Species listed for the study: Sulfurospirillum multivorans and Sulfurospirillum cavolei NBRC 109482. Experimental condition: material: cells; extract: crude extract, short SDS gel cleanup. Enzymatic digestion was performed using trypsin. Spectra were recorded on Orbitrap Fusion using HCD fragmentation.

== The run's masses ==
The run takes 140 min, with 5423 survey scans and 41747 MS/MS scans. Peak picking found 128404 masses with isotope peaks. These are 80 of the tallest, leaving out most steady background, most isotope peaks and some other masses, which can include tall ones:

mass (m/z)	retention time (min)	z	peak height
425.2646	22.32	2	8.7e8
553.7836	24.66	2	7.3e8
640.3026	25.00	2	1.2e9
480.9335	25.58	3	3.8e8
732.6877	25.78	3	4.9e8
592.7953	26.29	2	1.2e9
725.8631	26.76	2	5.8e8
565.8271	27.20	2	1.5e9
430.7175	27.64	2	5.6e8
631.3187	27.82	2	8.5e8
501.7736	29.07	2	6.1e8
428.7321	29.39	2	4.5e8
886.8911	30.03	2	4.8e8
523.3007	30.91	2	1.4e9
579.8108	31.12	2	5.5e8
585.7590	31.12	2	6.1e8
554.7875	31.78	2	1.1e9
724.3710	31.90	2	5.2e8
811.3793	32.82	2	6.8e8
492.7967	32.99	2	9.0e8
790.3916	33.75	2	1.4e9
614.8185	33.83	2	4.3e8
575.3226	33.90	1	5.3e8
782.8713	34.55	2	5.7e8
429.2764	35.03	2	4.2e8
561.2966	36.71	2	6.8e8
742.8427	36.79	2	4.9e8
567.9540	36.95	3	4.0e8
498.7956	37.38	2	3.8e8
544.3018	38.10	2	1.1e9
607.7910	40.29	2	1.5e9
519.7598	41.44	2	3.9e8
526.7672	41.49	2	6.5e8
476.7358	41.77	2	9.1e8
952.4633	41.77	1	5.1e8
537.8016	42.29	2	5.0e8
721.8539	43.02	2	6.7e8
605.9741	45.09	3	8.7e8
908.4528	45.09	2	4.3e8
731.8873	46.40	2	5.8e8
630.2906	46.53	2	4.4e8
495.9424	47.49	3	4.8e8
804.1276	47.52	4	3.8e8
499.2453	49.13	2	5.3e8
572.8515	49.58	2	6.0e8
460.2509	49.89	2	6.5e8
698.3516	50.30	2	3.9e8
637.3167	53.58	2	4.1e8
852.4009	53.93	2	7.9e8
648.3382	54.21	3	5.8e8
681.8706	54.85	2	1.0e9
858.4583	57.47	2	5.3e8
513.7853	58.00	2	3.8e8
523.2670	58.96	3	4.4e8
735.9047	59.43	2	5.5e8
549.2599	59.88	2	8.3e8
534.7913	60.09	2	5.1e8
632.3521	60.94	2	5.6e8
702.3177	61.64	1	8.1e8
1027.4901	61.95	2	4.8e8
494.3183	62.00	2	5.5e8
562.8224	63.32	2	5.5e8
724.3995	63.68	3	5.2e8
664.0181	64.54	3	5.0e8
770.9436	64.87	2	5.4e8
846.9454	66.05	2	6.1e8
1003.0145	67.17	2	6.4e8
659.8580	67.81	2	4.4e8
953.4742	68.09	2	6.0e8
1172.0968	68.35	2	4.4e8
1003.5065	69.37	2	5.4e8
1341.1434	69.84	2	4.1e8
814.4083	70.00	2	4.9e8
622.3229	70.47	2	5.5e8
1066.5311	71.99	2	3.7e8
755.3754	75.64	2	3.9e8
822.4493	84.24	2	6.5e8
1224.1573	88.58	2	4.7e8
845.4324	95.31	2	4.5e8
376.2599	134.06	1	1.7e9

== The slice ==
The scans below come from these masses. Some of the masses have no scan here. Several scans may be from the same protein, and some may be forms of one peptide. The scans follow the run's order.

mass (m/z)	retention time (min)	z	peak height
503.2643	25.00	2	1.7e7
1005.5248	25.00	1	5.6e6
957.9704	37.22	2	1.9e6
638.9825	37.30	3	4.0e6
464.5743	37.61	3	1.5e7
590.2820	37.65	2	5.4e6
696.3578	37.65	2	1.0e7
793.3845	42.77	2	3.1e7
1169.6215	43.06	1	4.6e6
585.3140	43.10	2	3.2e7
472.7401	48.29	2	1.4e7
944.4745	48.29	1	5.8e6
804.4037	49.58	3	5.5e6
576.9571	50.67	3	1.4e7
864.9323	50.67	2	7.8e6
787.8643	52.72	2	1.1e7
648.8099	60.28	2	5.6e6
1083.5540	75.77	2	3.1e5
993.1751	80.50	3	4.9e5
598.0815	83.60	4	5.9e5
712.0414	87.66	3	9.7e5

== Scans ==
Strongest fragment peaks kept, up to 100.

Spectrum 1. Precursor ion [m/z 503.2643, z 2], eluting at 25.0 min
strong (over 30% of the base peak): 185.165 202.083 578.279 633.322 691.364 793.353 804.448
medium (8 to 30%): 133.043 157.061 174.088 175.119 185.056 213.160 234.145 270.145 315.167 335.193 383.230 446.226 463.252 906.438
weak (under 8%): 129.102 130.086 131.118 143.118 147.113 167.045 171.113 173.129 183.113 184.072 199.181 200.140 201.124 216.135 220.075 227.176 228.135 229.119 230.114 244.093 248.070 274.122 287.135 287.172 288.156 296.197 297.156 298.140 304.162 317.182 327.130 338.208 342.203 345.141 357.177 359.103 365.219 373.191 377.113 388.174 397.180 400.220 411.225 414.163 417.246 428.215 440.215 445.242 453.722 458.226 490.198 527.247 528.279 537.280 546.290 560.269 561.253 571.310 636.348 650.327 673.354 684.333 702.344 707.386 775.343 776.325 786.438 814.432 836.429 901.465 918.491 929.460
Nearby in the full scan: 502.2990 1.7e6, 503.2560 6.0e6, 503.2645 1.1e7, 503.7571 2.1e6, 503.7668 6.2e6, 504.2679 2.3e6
Leading candidate: SNLLDQTSK [confident]
Protein: Ribonuclease J (rnj, A0AA86DYG5)
Assignments:
| m/z | ion |
|---|---|
| 202.083 | b2 |
| 578.279 | y5 |
| 691.364 | y6 |
| 804.448 | y7 |
| 315.167 | b3 |
| 335.193 | y3 |
| 185.056 | b2-NH3 |
| 463.252 | y4 |
| 234.145 | y2 |
| 446.226 | y4-NH3 |
| 174.088 | a2 |
| 298.140 | b3-NH3 |
| 147.113 | y1 |
| 244.093 | internal DQ |
| 129.102 | y1-H2O |
| 445.242 | y4-H2O |
| 199.181 | internal LL-CO |
| 200.140 | internal NL-CO |
| 560.269 | y5-H2O |
| 673.354 | y6-H2O |
| 345.141 | internal DQT |
| 287.172 | a3 |
| 561.253 | y5-NH3 |
| 357.177 | internal LDQ |
| 458.226 | internal LDQT |
| 327.130 | internal DQT-H2O |
| 130.086 | y1-NH3 |
| 184.072 | b2-H2O |
| 227.176 | internal LL |
| 216.135 | y2-H2O |
| 228.135 | internal NL |
| 786.438 | y7-H2O |
| 297.156 | b3-H2O |
| 901.465 | y8-NH3 |
| 317.182 | y3-H2O |
| 411.225 | b4-NH3 |
| 342.203 | internal LLD |
| 918.491 | y8 |
| 230.114 | internal QT |
| 229.119 | internal LD |
| 201.124 | internal LD-CO |

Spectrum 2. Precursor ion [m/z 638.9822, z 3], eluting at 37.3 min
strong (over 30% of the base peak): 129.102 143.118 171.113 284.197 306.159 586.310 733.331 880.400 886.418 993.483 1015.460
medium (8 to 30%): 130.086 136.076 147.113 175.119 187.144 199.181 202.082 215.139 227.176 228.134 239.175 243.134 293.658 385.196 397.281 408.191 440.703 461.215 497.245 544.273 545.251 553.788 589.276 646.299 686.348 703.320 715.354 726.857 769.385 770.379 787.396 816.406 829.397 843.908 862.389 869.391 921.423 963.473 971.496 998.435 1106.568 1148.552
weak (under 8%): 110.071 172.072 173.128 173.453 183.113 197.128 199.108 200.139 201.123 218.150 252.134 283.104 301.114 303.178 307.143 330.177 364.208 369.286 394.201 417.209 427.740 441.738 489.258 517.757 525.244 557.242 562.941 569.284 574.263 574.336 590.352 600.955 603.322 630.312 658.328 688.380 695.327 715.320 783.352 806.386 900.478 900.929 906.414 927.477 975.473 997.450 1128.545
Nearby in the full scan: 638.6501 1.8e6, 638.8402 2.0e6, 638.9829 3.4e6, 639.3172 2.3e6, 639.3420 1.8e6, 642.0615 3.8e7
Leading candidate: SNKSPTATIEGNEPWQR [confident]
Protein: Ribonuclease J (rnj, A0AA86DYG5)
Assignments:
| m/z | ion |
|---|---|
| 586.310 | y4 |
| 886.418 | y7 |
| 1015.460 | y8 |
| 787.396 | b8 |
| 769.385 | b8-H2O |
| 175.119 | y1 |
| 829.397 | y6 |
| 293.658 | y4(2+) |
| 385.196 | b8-H2O(2+) |
| 998.435 | y8-NH3 |
| 202.082 | b2 |
| 715.354 | y5 |
| 869.391 | y7-NH3 |
| 686.348 | b7 |
| 997.450 | y8-H2O |
| 303.178 | y2 |
| 489.258 | y3 |
| 417.209 | b4 |
| 569.284 | y4-NH3 |
| 1128.545 | y9 |
| 394.201 | b8(2+) |
| 441.738 | b9-H2O(2+) |
| 330.177 | b3 |
| 900.478 | b9 |
| 283.104 | internal EGN-H2O |
| 301.114 | internal EGN |

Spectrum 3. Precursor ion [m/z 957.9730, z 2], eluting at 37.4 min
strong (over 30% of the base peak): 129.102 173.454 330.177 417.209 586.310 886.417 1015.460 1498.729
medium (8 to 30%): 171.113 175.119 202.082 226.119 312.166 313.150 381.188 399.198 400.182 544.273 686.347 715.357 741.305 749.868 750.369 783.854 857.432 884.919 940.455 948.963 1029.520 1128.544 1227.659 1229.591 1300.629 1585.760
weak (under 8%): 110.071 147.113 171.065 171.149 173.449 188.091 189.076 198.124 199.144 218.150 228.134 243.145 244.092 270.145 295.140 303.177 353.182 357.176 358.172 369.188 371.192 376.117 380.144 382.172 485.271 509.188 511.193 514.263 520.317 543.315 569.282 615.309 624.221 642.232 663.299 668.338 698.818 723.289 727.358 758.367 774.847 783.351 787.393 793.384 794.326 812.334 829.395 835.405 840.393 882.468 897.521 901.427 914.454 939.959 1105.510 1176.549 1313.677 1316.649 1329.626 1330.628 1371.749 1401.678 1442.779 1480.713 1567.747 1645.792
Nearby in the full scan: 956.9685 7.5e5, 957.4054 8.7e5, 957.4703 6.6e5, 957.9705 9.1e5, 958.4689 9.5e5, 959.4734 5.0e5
Same neutral mass as scan 2, at another charge and at about the same time. Shared peaks include scan 2's y1, y2, y4, y5, y6, y7, y8 and y9.
Leading candidate: SNKSPTATIEGNEPWQR [confident]
Protein: Ribonuclease J (rnj, A0AA86DYG5)
Assignments:
| m/z | ion |
|---|---|
| 1498.729 | y13 |
| 417.209 | b4 |
| 586.310 | y4 |
| 886.417 | y7 |
| 330.177 | b3 |
| 1015.460 | y8 |
| 1229.591 | y10 |
| 399.198 | b4-H2O |
| 1585.760 | y14 |
| 948.963 | precursor-H2O(2+) |
| 1128.544 | y9 |
| 313.150 | b3-NH3 |
| 857.432 | y15(2+) |
| 202.082 | b2 |
| 175.119 | y1 |
| 1300.629 | y11 |
| 312.166 | b3-H2O |
| 686.347 | b7 |
| 400.182 | b4-NH3 |
| 1029.520 | b10 |
| 750.369 | y13(2+) M+1 |
| 749.868 | y13(2+) |
| 715.357 | y5 |
| 1401.678 | y12 |
| 829.395 | y6 |
| 1480.713 | y13-H2O |
| 787.393 | b8 |
| 243.145 | internal NK |
| 793.384 | y14(2+) |
| 514.263 | b5 |
| 569.282 | y4-NH3 |
| 1330.628 | b13 M+1 |
| 1329.626 | b13 |
| 270.145 | internal PTA |
| 303.177 | y2 |
| 357.176 | internal SPTA |
| 882.468 | b9-H2O |
| 668.338 | b7-H2O |
| 371.192 | internal PTAT |
| 244.092 | internal NE |
| 615.309 | b6 |
| 914.454 | y16(2+) |
| 1567.747 | y14-H2O |

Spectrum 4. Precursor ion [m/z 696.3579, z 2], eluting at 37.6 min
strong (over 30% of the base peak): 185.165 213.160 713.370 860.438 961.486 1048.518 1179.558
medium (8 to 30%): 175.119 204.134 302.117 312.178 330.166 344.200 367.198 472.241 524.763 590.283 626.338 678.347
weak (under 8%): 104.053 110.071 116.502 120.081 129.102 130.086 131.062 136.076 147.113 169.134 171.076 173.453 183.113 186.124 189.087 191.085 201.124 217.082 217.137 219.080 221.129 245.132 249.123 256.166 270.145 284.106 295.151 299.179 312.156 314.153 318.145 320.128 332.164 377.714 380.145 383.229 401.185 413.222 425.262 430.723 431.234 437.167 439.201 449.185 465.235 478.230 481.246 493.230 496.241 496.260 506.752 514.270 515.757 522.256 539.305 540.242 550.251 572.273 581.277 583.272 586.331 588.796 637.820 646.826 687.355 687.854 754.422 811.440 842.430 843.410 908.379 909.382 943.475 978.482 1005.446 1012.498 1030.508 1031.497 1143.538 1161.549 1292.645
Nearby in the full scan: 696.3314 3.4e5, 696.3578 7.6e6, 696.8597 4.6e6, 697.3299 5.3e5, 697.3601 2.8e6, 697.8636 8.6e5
Leading candidate: VIMSTFSSNIHR [confident]
Protein: Ribonuclease J (rnj, A0AA86DYG5)
Assignments:
| m/z | ion |
|---|---|
| 185.165 | a2 |
| 1179.558 | y10 |
| 1048.518 | y9 |
| 213.160 | b2 |
| 860.438 | y7 |
| 713.370 | y6 |
| 961.486 | y8 |
| 590.283 | y10(2+) |
| 626.338 | y5 |
| 175.119 | y1 |
| 312.178 | y2 |
| 524.763 | y9(2+) |
| 302.117 | internal MST-H2O |
| 472.241 | y8-H2O(2+) |
| 344.200 | b3 |
| 481.246 | y8(2+) |
| 1161.549 | y10-H2O |
| 539.305 | y4 |
| 219.080 | internal MS |
| 217.137 | internal IM-CO |
| 646.826 | y11(2+) |
| 581.277 | y10-H2O(2+) |
| 425.262 | y3 |
| 430.723 | y7(2+) |
| 1030.508 | y9-H2O |
| 514.270 | b5-H2O |
| 413.222 | b4-H2O |
| 191.085 | internal MS-CO |
| 1031.497 | y9-NH3 |
| 245.132 | internal IM |
| 431.234 | b4 |
| 221.129 | internal TF-CO |
| 104.053 | imm. M |
| 515.757 | y9-H2O(2+) |
| 687.854 | precursor-H2O(2+) M+1 |
| 120.081 | imm. F |
| 1292.645 | y11 |
| 843.410 | y7-NH3 |
| 943.475 | y8-H2O |
| 687.355 | precursor-H2O(2+) |
| 637.820 | y11-H2O(2+) |
| 171.076 | internal ST-H2O |
| 320.128 | internal MST |
| 249.123 | internal TF |
| 295.151 | y2-NH3 |
| 842.430 | y7-H2O |
| 110.071 | imm. H |
| 332.164 | internal IMS |
| 314.153 | internal IMS-H2O |
| 189.087 | internal ST |

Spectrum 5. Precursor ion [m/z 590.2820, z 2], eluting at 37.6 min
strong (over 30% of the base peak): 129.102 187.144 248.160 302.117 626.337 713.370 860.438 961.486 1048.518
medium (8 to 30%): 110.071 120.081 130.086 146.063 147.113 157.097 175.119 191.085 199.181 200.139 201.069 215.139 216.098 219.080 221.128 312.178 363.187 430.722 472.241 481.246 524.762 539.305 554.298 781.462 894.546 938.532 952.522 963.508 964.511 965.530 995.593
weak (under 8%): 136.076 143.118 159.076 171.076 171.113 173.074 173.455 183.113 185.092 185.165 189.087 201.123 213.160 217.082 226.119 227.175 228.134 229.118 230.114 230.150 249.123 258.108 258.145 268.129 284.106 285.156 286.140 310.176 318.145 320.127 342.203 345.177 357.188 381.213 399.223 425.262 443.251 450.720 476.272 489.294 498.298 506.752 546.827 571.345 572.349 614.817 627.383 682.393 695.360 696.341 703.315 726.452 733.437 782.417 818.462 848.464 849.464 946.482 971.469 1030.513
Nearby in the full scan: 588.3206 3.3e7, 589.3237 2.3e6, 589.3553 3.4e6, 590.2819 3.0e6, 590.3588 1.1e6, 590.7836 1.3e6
Relative to scan 4, this peptide measures about 212.15 Da lighter. The two peak together, so the shorter may have broken off the longer in the ion source. The peaks in common include scan 4's y5, y6, y7, y7(2+), y8, y8(2+), y9 and y9(2+). Shifted by that mass: scan 4's b4 to 219.080 (b2 here).
Leading candidate: MSTFSSNIHR [confident]
Protein: Ribonuclease J (rnj, A0AA86DYG5)
Assignments:
| m/z | ion |
|---|---|
| 713.370 | y6 |
| 860.438 | y7 |
| 961.486 | y8 |
| 1048.518 | y9 |
| 626.337 | y5 |
| 302.117 | b3-H2O |
| 175.119 | y1 |
| 472.241 | y8-H2O(2+) |
| 191.085 | a2 |
| 312.178 | y2 |
| 219.080 | b2 |
| 524.762 | y9(2+) |
| 430.722 | y7(2+) |
| 539.305 | y4 |
| 120.081 | imm. F |
| 481.246 | y8(2+) |
| 201.069 | b2-H2O |
| 110.071 | imm. H |
| 320.127 | b3 |
| 425.262 | y3 |
| 1030.513 | y9-H2O |
| 696.341 | y6-NH3 |
| 357.188 | y6(2+) |
| 695.360 | y6-H2O |

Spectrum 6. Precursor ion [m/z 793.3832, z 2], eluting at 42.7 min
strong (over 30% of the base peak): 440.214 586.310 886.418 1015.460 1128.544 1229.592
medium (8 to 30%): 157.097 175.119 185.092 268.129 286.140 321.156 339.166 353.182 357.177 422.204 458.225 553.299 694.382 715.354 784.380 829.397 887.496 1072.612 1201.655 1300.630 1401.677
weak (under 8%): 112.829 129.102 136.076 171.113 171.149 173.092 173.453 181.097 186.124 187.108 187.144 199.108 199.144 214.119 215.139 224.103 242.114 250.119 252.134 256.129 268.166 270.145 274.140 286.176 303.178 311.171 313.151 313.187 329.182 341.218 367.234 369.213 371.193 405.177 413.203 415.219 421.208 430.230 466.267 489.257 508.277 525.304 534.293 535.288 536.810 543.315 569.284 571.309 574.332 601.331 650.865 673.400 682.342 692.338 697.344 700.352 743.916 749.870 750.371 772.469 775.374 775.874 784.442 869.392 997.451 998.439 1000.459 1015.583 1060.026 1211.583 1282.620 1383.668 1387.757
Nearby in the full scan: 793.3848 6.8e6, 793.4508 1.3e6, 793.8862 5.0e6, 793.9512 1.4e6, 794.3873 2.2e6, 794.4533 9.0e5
Compared with scan 2, this peptide measures about 329.17 Da lighter. The peaks in common include scan 2's y2, y3, y4, y5, y6, y7, y8 and y9. Moved by the same mass: that scan's b7 to 357.177 (b4 here), b8 to 458.225 (b5 here), b9 to 571.309 (b6 here).
Leading candidate: SPTATIEGNEPWQR [confident]
Protein: Ribonuclease J (rnj, A0AA86DYG5)
Assignments:
| m/z | ion |
|---|---|
| 1015.460 | y8 |
| 886.418 | y7 |
| 1229.592 | y10 |
| 586.310 | y4 |
| 1128.544 | y9 |
| 440.214 | b5-H2O |
| 1300.630 | y11 |
| 458.225 | b5 |
| 339.166 | b4-H2O |
| 268.129 | b3-H2O |
| 157.097 | a2 |
| 553.299 | b6-H2O |
| 185.092 | b2 |
| 357.177 | b4 |
| 1401.677 | y12 |
| 286.140 | b3 |
| 175.119 | y1 |
| 829.397 | y6 |
| 715.354 | y5 |
| 784.380 | precursor-H2O(2+) |
| 997.451 | y8-H2O |
| 571.309 | b6 |
| 569.284 | y4-NH3 |
| 700.352 | b7 |
| 692.338 | y12-H2O(2+) |
| 252.134 | internal PTA-H2O |
| 270.145 | internal PTA |
| 543.315 | a6 |
| 682.342 | b7-H2O |
| 256.129 | internal TAT-H2O |
| 750.371 | y13(2+) M+1 |
| 303.178 | y2 |
| 199.108 | internal PT |
| 749.870 | y13(2+) |
| 371.193 | internal PTAT |
| 173.092 | internal TA |
| 329.182 | a4 |
| 998.439 | y8-NH3 |
| 1000.459 | b10 |
| 181.097 | internal PT-H2O |
| 430.230 | a5 |
| 187.144 | internal TI-CO |
| 274.140 | internal TAT |
| 1211.583 | y10-H2O |
| 1282.620 | y11-H2O |
| 489.257 | y3 |
| 415.219 | internal ATIE |
| 869.392 | y7-NH3 |
| 1383.668 | y12-H2O |
| 215.139 | internal TI |
| 171.113 | internal PT-CO |
| 697.344 | y5-H2O |
Probably co-isolated: VVSVEGKDVVQSLAR, charge 2, m/z 793.45; its peaks: b2 199.144, b3 286.176, y5 574.332, y6 673.400, y7 772.469, y8 887.496, y10 1072.612, y11 1201.655, y13 1387.757

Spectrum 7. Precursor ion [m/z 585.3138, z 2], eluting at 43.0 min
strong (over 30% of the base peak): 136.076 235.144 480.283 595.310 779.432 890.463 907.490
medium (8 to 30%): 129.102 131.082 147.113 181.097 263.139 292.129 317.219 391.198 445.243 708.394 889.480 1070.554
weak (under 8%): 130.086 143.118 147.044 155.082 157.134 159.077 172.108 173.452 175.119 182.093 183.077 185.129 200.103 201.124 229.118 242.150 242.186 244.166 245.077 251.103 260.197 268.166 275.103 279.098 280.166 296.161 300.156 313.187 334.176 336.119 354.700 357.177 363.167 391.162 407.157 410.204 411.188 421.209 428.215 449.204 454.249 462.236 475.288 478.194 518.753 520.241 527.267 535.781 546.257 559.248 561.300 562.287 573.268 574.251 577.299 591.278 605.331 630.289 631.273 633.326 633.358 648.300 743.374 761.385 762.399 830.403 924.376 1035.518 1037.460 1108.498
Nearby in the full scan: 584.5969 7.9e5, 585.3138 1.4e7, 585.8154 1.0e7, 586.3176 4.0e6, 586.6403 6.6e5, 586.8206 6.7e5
Leading candidate: VYQAIDYGLK [confident]
Protein: Ribonuclease J (rnj, A0AA86DYG5)
Assignments:
| m/z | ion |
|---|---|
| 136.076 | imm. Y |
| 235.144 | a2 |
| 779.432 | y7 |
| 480.283 | y4 |
| 907.490 | y8 |
| 890.463 | y8-NH3 |
| 595.310 | y5 |
| 445.243 | y8-H2O(2+) |
| 708.394 | y6 |
| 263.139 | b2 |
| 292.129 | internal YQ |
| 317.219 | y3 |
| 391.198 | b3 |
| 1070.554 | y9 |
| 147.113 | y1 |
| 889.480 | y8-H2O |
| 129.102 | y1-H2O |
| 336.119 | internal DYG |
| 260.197 | y2 |
| 200.103 | internal QA |
| 363.167 | internal YQA |
| 449.204 | internal IDYG |
| 462.236 | b4 |
| 130.086 | y1-NH3 |
| 172.108 | internal QA-CO |
| 201.124 | internal ID-CO |
| 527.267 | y9-NH3(2+) |
| 300.156 | internal AID |
| 313.187 | internal QAI |
| 428.215 | internal QAID |
| 354.700 | y6(2+) |
| 229.118 | internal ID |
| 535.781 | y9(2+) |
| 454.249 | y8(2+) |
| 279.098 | internal DY |
| 577.299 | y5-H2O |
| 185.129 | internal AI |
| 157.134 | internal AI-CO |
| 334.176 | internal YGL |
| 762.399 | y7-NH3 |
| 242.186 | y2-H2O |
| 251.103 | internal DY-CO |

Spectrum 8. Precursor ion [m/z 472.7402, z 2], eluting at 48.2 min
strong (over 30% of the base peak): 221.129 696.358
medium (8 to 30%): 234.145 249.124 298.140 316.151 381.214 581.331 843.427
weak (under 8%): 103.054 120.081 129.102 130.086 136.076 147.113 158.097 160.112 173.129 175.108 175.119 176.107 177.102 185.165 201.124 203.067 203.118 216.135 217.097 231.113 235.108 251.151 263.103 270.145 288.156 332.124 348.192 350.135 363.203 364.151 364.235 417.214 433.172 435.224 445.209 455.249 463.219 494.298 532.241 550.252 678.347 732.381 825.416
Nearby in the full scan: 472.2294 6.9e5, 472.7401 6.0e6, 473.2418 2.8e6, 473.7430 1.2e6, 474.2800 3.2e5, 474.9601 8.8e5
Leading candidate: TFDSIFSK [confident]
Protein: Ribonuclease J (rnj, A0AA86DYG5)
Assignments:
| m/z | ion |
|---|---|
| 221.129 | a2 |
| 696.358 | y6 |
| 381.214 | y3 |
| 234.145 | y2 |
| 581.331 | y5 |
| 298.140 | internal DSI-H2O |
| 843.427 | y7 |
| 316.151 | internal DSI |
| 249.124 | b2 |
| 129.102 | y1-H2O |
| 147.113 | y1 |
| 678.347 | y6-H2O |
| 130.086 | y1-NH3 |
| 494.298 | y4 |
| 120.081 | imm. F |
| 463.219 | internal FDSI |
| 235.108 | internal FS |
| 216.135 | y2-H2O |
| 263.103 | internal FD |
| 435.224 | internal SIFS |
| 350.135 | internal FDS |
| 201.124 | internal SI |
| 363.203 | y3-H2O |
| 364.151 | b3 |
| 203.067 | internal DS |
| 332.124 | internal FDS-H2O |
| 173.129 | internal SI-CO |
| 348.192 | internal SIF |
| 231.113 | b2-H2O |
| 825.416 | y7-H2O |
| 217.097 | internal FS-H2O |
| 433.172 | b4-H2O |

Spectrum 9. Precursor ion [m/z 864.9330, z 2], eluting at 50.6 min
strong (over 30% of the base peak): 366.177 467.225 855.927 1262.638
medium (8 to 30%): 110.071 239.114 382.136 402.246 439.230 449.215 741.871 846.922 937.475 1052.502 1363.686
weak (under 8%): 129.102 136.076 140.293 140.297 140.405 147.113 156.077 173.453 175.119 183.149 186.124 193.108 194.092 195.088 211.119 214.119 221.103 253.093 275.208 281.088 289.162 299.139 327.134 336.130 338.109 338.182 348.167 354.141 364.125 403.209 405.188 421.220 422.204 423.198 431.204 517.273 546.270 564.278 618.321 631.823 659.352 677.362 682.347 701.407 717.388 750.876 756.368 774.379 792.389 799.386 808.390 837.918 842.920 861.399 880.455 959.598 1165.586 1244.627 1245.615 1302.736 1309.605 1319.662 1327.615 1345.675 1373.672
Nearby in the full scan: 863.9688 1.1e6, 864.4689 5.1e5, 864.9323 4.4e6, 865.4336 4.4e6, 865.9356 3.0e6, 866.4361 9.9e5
Leading candidate: IDHTPIDGYVTDLNR [confident]
Protein: Ribonuclease J (rnj, A0AA86DYG5)
Assignments:
| m/z | ion |
|---|---|
| 1262.638 | y11 |
| 467.225 | b4 |
| 855.927 | precursor-H2O(2+) |
| 366.177 | b3 |
| 937.475 | y8 |
| 741.871 | y13-H2O(2+) |
| 239.114 | internal HT |
| 402.246 | y3 |
| 449.215 | b4-H2O |
| 1363.686 | y12 |
| 110.071 | imm. H |
| 1052.502 | y9 |
| 439.230 | a4 |
| 348.167 | b3-H2O |
| 750.876 | y13(2+) |
| 354.141 | internal DHT |
| 618.321 | y5 |
| 1165.586 | y10 |
| 253.093 | internal DH |
| 717.388 | y6 |
| 175.119 | y1 |
| 799.386 | y14-H2O(2+) |
| 774.379 | b7-H2O |
| 631.823 | y11(2+) |
| 792.389 | b7 |
| 136.076 | imm. Y |
| 682.347 | y12(2+) |
| 1245.615 | y11-NH3 |
| 808.390 | y14(2+) |
| 546.270 | b5-H2O |
| 1244.627 | y11-H2O |
| 336.130 | internal DHT-H2O |
| 880.455 | y7 |
| 211.119 | internal HT-CO |
| 517.273 | y4 |
| 289.162 | y2 |
| 564.278 | b5 |
| 677.362 | b6 |
| 1345.675 | y12-H2O |
| 1309.605 | b12-H2O |
| 221.103 | internal HT-H2O |
| 659.352 | b6-H2O |
| 338.182 | a3 |
| 1327.615 | b12 |

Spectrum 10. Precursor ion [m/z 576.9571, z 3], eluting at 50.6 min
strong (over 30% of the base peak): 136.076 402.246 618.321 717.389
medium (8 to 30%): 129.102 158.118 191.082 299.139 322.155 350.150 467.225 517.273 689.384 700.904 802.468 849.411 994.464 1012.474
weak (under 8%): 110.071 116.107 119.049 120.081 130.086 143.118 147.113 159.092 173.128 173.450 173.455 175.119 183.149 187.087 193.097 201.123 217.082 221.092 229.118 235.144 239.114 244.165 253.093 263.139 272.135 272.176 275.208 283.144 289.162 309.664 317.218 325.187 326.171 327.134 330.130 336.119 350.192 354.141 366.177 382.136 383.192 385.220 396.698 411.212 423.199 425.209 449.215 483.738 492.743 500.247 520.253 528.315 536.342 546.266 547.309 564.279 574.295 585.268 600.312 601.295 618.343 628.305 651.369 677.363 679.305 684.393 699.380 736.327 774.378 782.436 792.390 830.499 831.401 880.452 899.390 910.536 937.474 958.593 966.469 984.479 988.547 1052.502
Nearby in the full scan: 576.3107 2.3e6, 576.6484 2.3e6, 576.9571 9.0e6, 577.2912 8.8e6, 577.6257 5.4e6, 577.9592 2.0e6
Same neutral mass as scan 9, at another charge and at about the same time. Recurring here: that scan's y2, y3, y4, y5, y6, y7, y8 and y9.
Leading candidate: IDHTPIDGYVTDLNR [confident]
Protein: Ribonuclease J (rnj, A0AA86DYG5)
Assignments:
| m/z | ion |
|---|---|
| 618.321 | y5 |
| 136.076 | imm. Y |
| 717.389 | y6 |
| 402.246 | y3 |
| 517.273 | y4 |
| 1012.474 | b9 |
| 849.411 | b8 |
| 467.225 | b4 |
| 994.464 | b9-H2O |
| 831.401 | b8-H2O |
| 175.119 | y1 |
| 984.479 | a9 |
| 193.097 | internal GY-CO |
| 289.162 | y2 |
| 201.123 | a2 |
| 366.177 | b3 |
| 235.144 | internal YV-CO |
| 792.390 | b7 |
| 272.135 | y2-NH3 |
| 677.363 | b6 |
| 217.082 | internal TD |
| 937.474 | y8 |
| 699.380 | y6-H2O |
| 880.452 | y7 |
| 239.114 | internal HT |
| 601.295 | y5-NH3 |
| 449.215 | b4-H2O |
| 1052.502 | y9 |
| 564.279 | b5 |
| 110.071 | imm. H |
| 309.664 | y5(2+) |
| 385.220 | y3-NH3 |
| 354.141 | internal DHT |
| 221.092 | internal GY |
| 774.378 | b7-H2O |
| 425.209 | b8(2+) |
| 574.295 | y10-H2O(2+) |
| 336.119 | internal DGY |
| 326.171 | internal PID |
| 383.192 | internal PIDG |
| 600.312 | y5-H2O |
| 500.247 | y4-NH3 |
| 350.192 | y6-H2O(2+) |
| 229.118 | b2 |
| 263.139 | internal YV |
| 253.093 | internal DH |
| 546.266 | b5-H2O |
| 396.698 | b7(2+) |

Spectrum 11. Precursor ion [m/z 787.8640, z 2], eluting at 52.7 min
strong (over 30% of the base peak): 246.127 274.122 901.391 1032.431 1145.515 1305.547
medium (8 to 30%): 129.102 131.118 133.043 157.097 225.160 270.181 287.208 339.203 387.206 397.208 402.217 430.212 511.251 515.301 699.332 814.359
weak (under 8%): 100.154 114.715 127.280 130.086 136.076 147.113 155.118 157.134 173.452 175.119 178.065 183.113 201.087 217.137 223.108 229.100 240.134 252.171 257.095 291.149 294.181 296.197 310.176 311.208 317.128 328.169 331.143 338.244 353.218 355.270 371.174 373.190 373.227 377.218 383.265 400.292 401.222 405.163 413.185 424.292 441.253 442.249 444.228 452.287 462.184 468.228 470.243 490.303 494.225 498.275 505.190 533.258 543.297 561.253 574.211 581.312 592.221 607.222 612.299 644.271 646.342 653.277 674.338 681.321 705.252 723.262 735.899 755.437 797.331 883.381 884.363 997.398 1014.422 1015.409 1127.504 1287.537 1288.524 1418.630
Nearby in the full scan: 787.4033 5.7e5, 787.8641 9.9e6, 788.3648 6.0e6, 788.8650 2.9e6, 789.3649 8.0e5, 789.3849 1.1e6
Leading candidate: GVLC[+57.0215]LMSDSTNSYK [confident]
Protein: Ribonuclease J (rnj, A0AA86DYG5)
Assignments:
| m/z | ion |
|---|---|
| 1032.431 | y9 |
| 901.391 | y8 |
| 1145.515 | y10 |
| 274.122 | internal LC[+57.0215] |
| 1305.547 | y11 |
| 246.127 | internal LC[+57.0215]-CO |
| 270.181 | b3 |
| 129.102 | a2 |
| 699.332 | y6 |
| 814.359 | y7 |
| 157.097 | b2 |
| 430.212 | b4 |
| 133.043 | imm. C(cam) |
| 387.206 | internal LC[+57.0215]L |
| 397.208 | y3 |
| 511.251 | y4 |
| 402.217 | a4 |
| 515.301 | a5 |
| 612.299 | y5 |
| 543.297 | b5 |
| 405.163 | internal C[+57.0215]LM |
| 1014.422 | y9-H2O |
| 310.176 | y2 |
| 147.113 | y1 |
| 1418.630 | y12 |
| 883.381 | y8-H2O |
| 1288.524 | y11-NH3 |
| 1015.409 | y9-NH3 |
| 653.277 | y11(2+) |
| 1127.504 | y10-H2O |
| 136.076 | imm. Y |
| 644.271 | y11-H2O(2+) |
| 494.225 | y4-NH3 |
| 130.086 | y1-NH3 |
| 884.363 | y8-NH3 |
| 646.342 | a6 |
| 674.338 | b6 |
| 1287.537 | y11-H2O |
| 252.171 | b3-H2O |
| 681.321 | y6-H2O |
| 373.190 | internal VLC[+57.0215] |
| 797.331 | y7-NH3 |

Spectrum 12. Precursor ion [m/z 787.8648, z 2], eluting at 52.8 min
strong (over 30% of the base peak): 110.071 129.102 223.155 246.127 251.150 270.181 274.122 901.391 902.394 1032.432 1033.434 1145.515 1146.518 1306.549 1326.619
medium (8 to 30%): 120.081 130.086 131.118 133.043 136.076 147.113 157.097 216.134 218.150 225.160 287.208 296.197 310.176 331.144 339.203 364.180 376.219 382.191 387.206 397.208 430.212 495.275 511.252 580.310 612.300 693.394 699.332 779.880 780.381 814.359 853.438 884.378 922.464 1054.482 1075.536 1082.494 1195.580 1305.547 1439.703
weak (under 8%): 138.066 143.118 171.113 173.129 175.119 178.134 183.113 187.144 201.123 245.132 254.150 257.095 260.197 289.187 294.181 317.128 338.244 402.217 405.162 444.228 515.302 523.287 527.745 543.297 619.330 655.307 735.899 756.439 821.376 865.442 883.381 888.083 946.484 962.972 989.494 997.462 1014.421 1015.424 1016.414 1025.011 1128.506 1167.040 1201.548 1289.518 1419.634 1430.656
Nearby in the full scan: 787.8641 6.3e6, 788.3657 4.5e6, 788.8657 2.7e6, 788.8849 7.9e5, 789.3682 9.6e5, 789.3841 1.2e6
The same precursor as scan 11 and at about the same time. The peaks in common include scan 11's y4, y5, y6, y7, y8, y9, y10 and y11.
Leading candidate: GVLC[+57.0215]LMSDSTNSYK [confident]
Protein: Ribonuclease J (rnj, A0AA86DYG5)
Assignments:
| m/z | ion |
|---|---|
| 901.391 | y8 |
| 129.102 | a2 |
| 1032.432 | y9 |
| 1145.515 | y10 |
| 270.181 | b3 |
| 157.097 | b2 |
| 147.113 | y1 |
| 699.332 | y6 |
| 814.359 | y7 |
| 430.212 | b4 |
| 133.043 | imm. C(cam) |
| 387.206 | internal LC[+57.0215]L |
| 397.208 | y3 |
| 511.252 | y4 |
| 130.086 | y1-NH3 |
| 1305.547 | y11 |
| 136.076 | imm. Y |
| 310.176 | y2 |
| 612.300 | y5 |
| 405.162 | internal C[+57.0215]LM |
| 515.302 | a5 |
| 543.297 | b5 |
| 402.217 | a4 |
| 1014.421 | y9-H2O |
| 883.381 | y8-H2O |

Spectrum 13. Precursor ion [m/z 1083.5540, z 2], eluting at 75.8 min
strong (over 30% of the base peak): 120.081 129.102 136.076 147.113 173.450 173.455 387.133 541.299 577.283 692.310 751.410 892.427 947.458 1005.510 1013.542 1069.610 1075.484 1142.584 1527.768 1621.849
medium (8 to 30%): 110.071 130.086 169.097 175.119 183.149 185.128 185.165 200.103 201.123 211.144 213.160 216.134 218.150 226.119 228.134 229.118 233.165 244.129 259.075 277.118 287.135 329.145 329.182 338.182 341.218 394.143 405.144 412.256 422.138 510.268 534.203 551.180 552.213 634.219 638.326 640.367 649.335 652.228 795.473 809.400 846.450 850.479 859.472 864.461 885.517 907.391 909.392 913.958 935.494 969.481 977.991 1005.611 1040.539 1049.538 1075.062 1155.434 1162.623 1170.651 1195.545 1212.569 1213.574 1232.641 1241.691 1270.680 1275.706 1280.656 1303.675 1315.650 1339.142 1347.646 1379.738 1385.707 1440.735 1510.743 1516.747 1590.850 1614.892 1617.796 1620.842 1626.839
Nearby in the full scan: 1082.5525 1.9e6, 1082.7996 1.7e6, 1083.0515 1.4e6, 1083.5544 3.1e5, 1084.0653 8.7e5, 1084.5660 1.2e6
Leading candidate: EM[+15.9949]QFPLYATPLPLGM[+15.9949]IANK [fairly confident]
Protein: Ribonuclease J (rnj, A0AA86DYG5)
Assignments:
| m/z | ion |
|---|---|
| 129.102 | y1-H2O |
| 120.081 | imm. F |
| 136.076 | imm. Y |
| 387.133 | b3-H2O |
| 1069.610 | y10 |
| 147.113 | y1 |
| 859.472 | y8 |
| 1614.892 | y15 |
| 259.075 | b2-H2O |
| 534.203 | b4-H2O |
| 405.144 | b3 |
| 552.213 | b4 |
| 1170.651 | y11 |
| 1241.691 | y12 |
| 244.129 | y2-NH3 |
| 130.086 | y1-NH3 |
| 649.335 | y6 |
| 795.473 | y8-CH4SO |
| 1005.611 | y10-CH4SO |

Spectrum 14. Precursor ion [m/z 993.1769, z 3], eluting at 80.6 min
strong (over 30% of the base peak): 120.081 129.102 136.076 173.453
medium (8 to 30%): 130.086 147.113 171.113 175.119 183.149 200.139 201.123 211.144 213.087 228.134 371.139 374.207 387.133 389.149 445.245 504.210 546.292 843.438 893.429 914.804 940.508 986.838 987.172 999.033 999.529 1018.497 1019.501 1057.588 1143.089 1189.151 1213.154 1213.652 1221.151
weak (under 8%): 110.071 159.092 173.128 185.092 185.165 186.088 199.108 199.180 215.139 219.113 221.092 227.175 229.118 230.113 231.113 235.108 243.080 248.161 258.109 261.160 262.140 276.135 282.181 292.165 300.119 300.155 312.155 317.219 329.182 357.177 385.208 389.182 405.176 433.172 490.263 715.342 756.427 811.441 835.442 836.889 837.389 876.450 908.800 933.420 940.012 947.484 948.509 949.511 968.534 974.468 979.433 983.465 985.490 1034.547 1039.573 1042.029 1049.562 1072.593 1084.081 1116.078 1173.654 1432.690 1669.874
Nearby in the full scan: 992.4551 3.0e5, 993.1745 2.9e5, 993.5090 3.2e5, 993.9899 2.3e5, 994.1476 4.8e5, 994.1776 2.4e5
Leading candidate: EMQFPLYATPLPLGM[+15.9949]IANKFDEHGLK at M+1 [leaning]; EMQFPLYATP[+15.9949]LPLGMIANKFDEHGLK at M+1 [doubtful]; EMQFPLYATPLPLGMIANKFDEH[+15.9949]GLK at M+1 [doubtful]
Localization is not certain.
Protein: Ribonuclease J (rnj, A0AA86DYG5)
Assignments (best match):
| m/z | ion |
|---|---|
| 129.102 | y1-H2O |
| 136.076 | imm. Y |
| 120.081 | imm. F |
| 987.172 | precursor-NH3(3+) |
| 147.113 | y1 |
| 1221.151 | y22(2+) |
| 371.139 | b3-H2O |
| 389.149 | b3 |
| 999.529 | y18(2+) M+1 |
| 130.086 | y1-NH3 |
| 1189.151 | y22-CH4SO(2+) |
| 999.033 | y18(2+) |
| 986.838 | precursor-H2O(3+) |
| 546.292 | internal PLYAT |
| 843.438 | y15(2+) |
| 374.207 | internal PLY |
| 445.245 | internal PLYA |
| 1116.078 | y20(2+) |
| 1034.547 | y19(2+) |
| 110.071 | imm. H |
| 243.080 | b2-H2O |
| 948.509 | y17(2+) |
| 292.165 | y5(2+) |
| 811.441 | y15-CH4SO(2+) |
| 389.182 | internal GM[+15.9949]IA |
| 1084.081 | y20-CH4SO(2+) |
| 317.219 | y3 |

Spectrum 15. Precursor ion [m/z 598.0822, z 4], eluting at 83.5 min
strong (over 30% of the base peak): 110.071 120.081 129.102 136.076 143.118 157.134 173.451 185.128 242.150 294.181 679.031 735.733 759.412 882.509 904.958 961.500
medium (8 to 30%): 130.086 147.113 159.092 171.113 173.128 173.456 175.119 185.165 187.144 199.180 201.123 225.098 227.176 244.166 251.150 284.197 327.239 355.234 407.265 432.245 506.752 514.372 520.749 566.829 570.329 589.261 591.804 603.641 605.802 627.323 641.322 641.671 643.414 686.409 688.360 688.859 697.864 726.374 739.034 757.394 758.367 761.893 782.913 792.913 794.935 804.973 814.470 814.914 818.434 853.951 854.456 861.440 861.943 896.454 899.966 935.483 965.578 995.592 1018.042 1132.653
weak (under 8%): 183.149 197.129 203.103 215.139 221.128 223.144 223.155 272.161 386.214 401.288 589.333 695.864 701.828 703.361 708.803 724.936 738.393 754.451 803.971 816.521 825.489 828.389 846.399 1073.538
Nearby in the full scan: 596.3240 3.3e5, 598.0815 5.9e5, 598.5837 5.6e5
Leading candidate: IAGIIISHAHEDHIGALAYLFK [confident]
Protein: Ribonuclease J (rnj, A0AA86DYG5)
Assignments:
| m/z | ion |
|---|---|
| 157.134 | a2 |
| 882.509 | y8 |
| 904.958 | y16(2+) |
| 185.128 | b2 |
| 120.081 | imm. F |
| 242.150 | b3 |
| 961.500 | y17(2+) |
| 136.076 | imm. Y |
| 129.102 | y1-H2O |
| 735.733 | y20(3+) |
| 110.071 | imm. H |
| 759.412 | y21(3+) |
| 294.181 | y2 |
| 143.118 | internal GI-CO |
| 679.031 | y18(3+) |
| 147.113 | y1 |
| 1018.042 | y18(2+) |
| 818.434 | b16(2+) |
| 327.239 | a4 |
| 792.913 | y14(2+) |
| 355.234 | b4 |
| 861.943 | y15(2+) M+1 |
| 284.197 | internal GII |
| 199.180 | internal II-CO |
| 130.086 | y1-NH3 |
| 995.592 | y9 |
| 171.113 | internal GI |
| 407.265 | y3 |
| 603.641 | y16(3+) |
| 757.394 | y13(2+) |
| 861.440 | y15(2+) |
| 201.123 | internal IS |
| 570.329 | y4 |
| 173.128 | internal IS-CO |
| 697.864 | b13(2+) |
| 251.150 | internal HI |
| 782.913 | b15(2+) |
| 1132.653 | y10 |
| 688.859 | y12(2+) |
| 227.176 | internal II |
| 566.829 | y10(2+) |
| 225.098 | internal SH |
| 223.155 | internal HI-CO |
| 825.489 | y7 |
| 754.451 | y6 |

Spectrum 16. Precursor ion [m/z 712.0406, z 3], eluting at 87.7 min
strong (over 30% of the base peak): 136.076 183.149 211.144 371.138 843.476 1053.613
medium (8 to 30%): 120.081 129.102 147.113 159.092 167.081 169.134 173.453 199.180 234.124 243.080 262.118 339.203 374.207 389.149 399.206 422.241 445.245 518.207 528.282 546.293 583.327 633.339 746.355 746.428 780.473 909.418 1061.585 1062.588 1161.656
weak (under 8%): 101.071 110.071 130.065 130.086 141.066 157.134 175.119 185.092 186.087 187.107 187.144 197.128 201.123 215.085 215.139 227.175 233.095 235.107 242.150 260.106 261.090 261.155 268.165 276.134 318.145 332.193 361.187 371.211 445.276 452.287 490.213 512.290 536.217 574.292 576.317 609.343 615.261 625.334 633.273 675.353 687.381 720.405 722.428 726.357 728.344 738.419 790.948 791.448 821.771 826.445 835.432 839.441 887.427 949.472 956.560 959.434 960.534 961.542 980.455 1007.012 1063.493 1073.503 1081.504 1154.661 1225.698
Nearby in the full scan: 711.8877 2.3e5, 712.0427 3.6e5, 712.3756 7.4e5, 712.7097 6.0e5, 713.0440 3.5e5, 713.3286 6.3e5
Leading candidate: EMQFPLYATPLPLGMIANK [confident]
Protein: Ribonuclease J (rnj, A0AA86DYG5)
Assignments:
| m/z | ion |
|---|---|
| 843.476 | y8 |
| 183.149 | internal PL-CO |
| 371.138 | b3-H2O |
| 1053.613 | y10 |
| 136.076 | imm. Y |
| 211.144 | internal PL |
| 422.241 | y8(2+) |
| 633.339 | y6 |
| 120.081 | imm. F |
| 129.102 | y1-H2O |
| 746.355 | b6 |
| 147.113 | y1 |
| 374.207 | internal PLY |
| 518.207 | b4-H2O |
| 389.149 | b3 |
| 445.245 | internal PLYA |
| 909.418 | b7 |
| 746.428 | y7 |
| 583.327 | internal PLGMIA |
| 399.206 | internal PLGM |
| 546.293 | internal PLYAT |
| 243.080 | b2-H2O |
| 186.087 | internal AN |
| 332.193 | y3 |
| 233.095 | a2 |
| 268.165 | internal PLG |
| 536.217 | b4 |
| 512.290 | internal PLGMI |
| 445.276 | y4 |
| 791.448 | y15-H2O(2+) M+1 |
| 728.344 | b6-H2O |
| 235.107 | internal YA |
| 261.155 | y2 |
| 980.455 | b8 |
| 260.106 | internal MQ |
| 790.948 | y15-H2O(2+) |
| 1081.504 | b9 |
| 956.560 | y9 |
| 1154.661 | y11 |
| 130.086 | y1-NH3 |
| 1063.493 | b9-H2O |
| 826.445 | y8-NH3 |
| 1225.698 | y12 |
| 101.071 | imm. Q |
| 609.343 | internal PLPLGM |
| 261.090 | b2 |
| 615.261 | b5-H2O |
| 276.134 | internal QF |
| 633.273 | b5 |
| 576.317 | y5 |

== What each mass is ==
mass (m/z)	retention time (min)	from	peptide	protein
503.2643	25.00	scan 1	SNLLDQTSK	rnj
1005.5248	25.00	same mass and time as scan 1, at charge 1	SNLLDQTSK	rnj
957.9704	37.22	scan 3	SNKSPTATIEGNEPWQR	rnj
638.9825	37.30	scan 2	SNKSPTATIEGNEPWQR	rnj
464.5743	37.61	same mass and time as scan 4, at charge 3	VIMSTFSSNIHR	rnj
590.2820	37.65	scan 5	MSTFSSNIHR	rnj
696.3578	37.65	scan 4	VIMSTFSSNIHR	rnj
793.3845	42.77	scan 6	SPTATIEGNEPWQR	rnj
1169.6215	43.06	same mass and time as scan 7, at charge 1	VYQAIDYGLK	rnj
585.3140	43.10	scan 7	VYQAIDYGLK	rnj
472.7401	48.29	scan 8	TFDSIFSK	rnj
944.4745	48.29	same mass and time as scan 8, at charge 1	TFDSIFSK	rnj
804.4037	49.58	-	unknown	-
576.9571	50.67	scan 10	IDHTPIDGYVTDLNR	rnj
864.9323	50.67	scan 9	IDHTPIDGYVTDLNR	rnj
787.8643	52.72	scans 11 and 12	GVLC[+57.0215]LMSDSTNSYK	rnj
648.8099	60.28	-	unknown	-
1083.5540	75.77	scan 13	EM[+15.9949]QFPLYATPLPLGM[+15.9949]IANK	rnj
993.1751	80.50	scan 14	EMQFPLYATPLPLGM[+15.9949]IANKFDEHGLK at M+1 (site uncertain)	rnj
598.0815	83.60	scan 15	IAGIIISHAHEDHIGALAYLFK	rnj
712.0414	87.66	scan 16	EMQFPLYATPLPLGMIANK	rnj

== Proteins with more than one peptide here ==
- Scans 1, 2, 3, 4, 5, 6, 7, 8, 9, 10, 11, 12, 13, 14, 15 and 16: 12 peptides of Ribonuclease J (rnj, A0AA86DYG5). These scans cover residues 32-48, 68-76, 137-184, 238-252, 260-273, 286-293 and 298-319 of its 627 residues.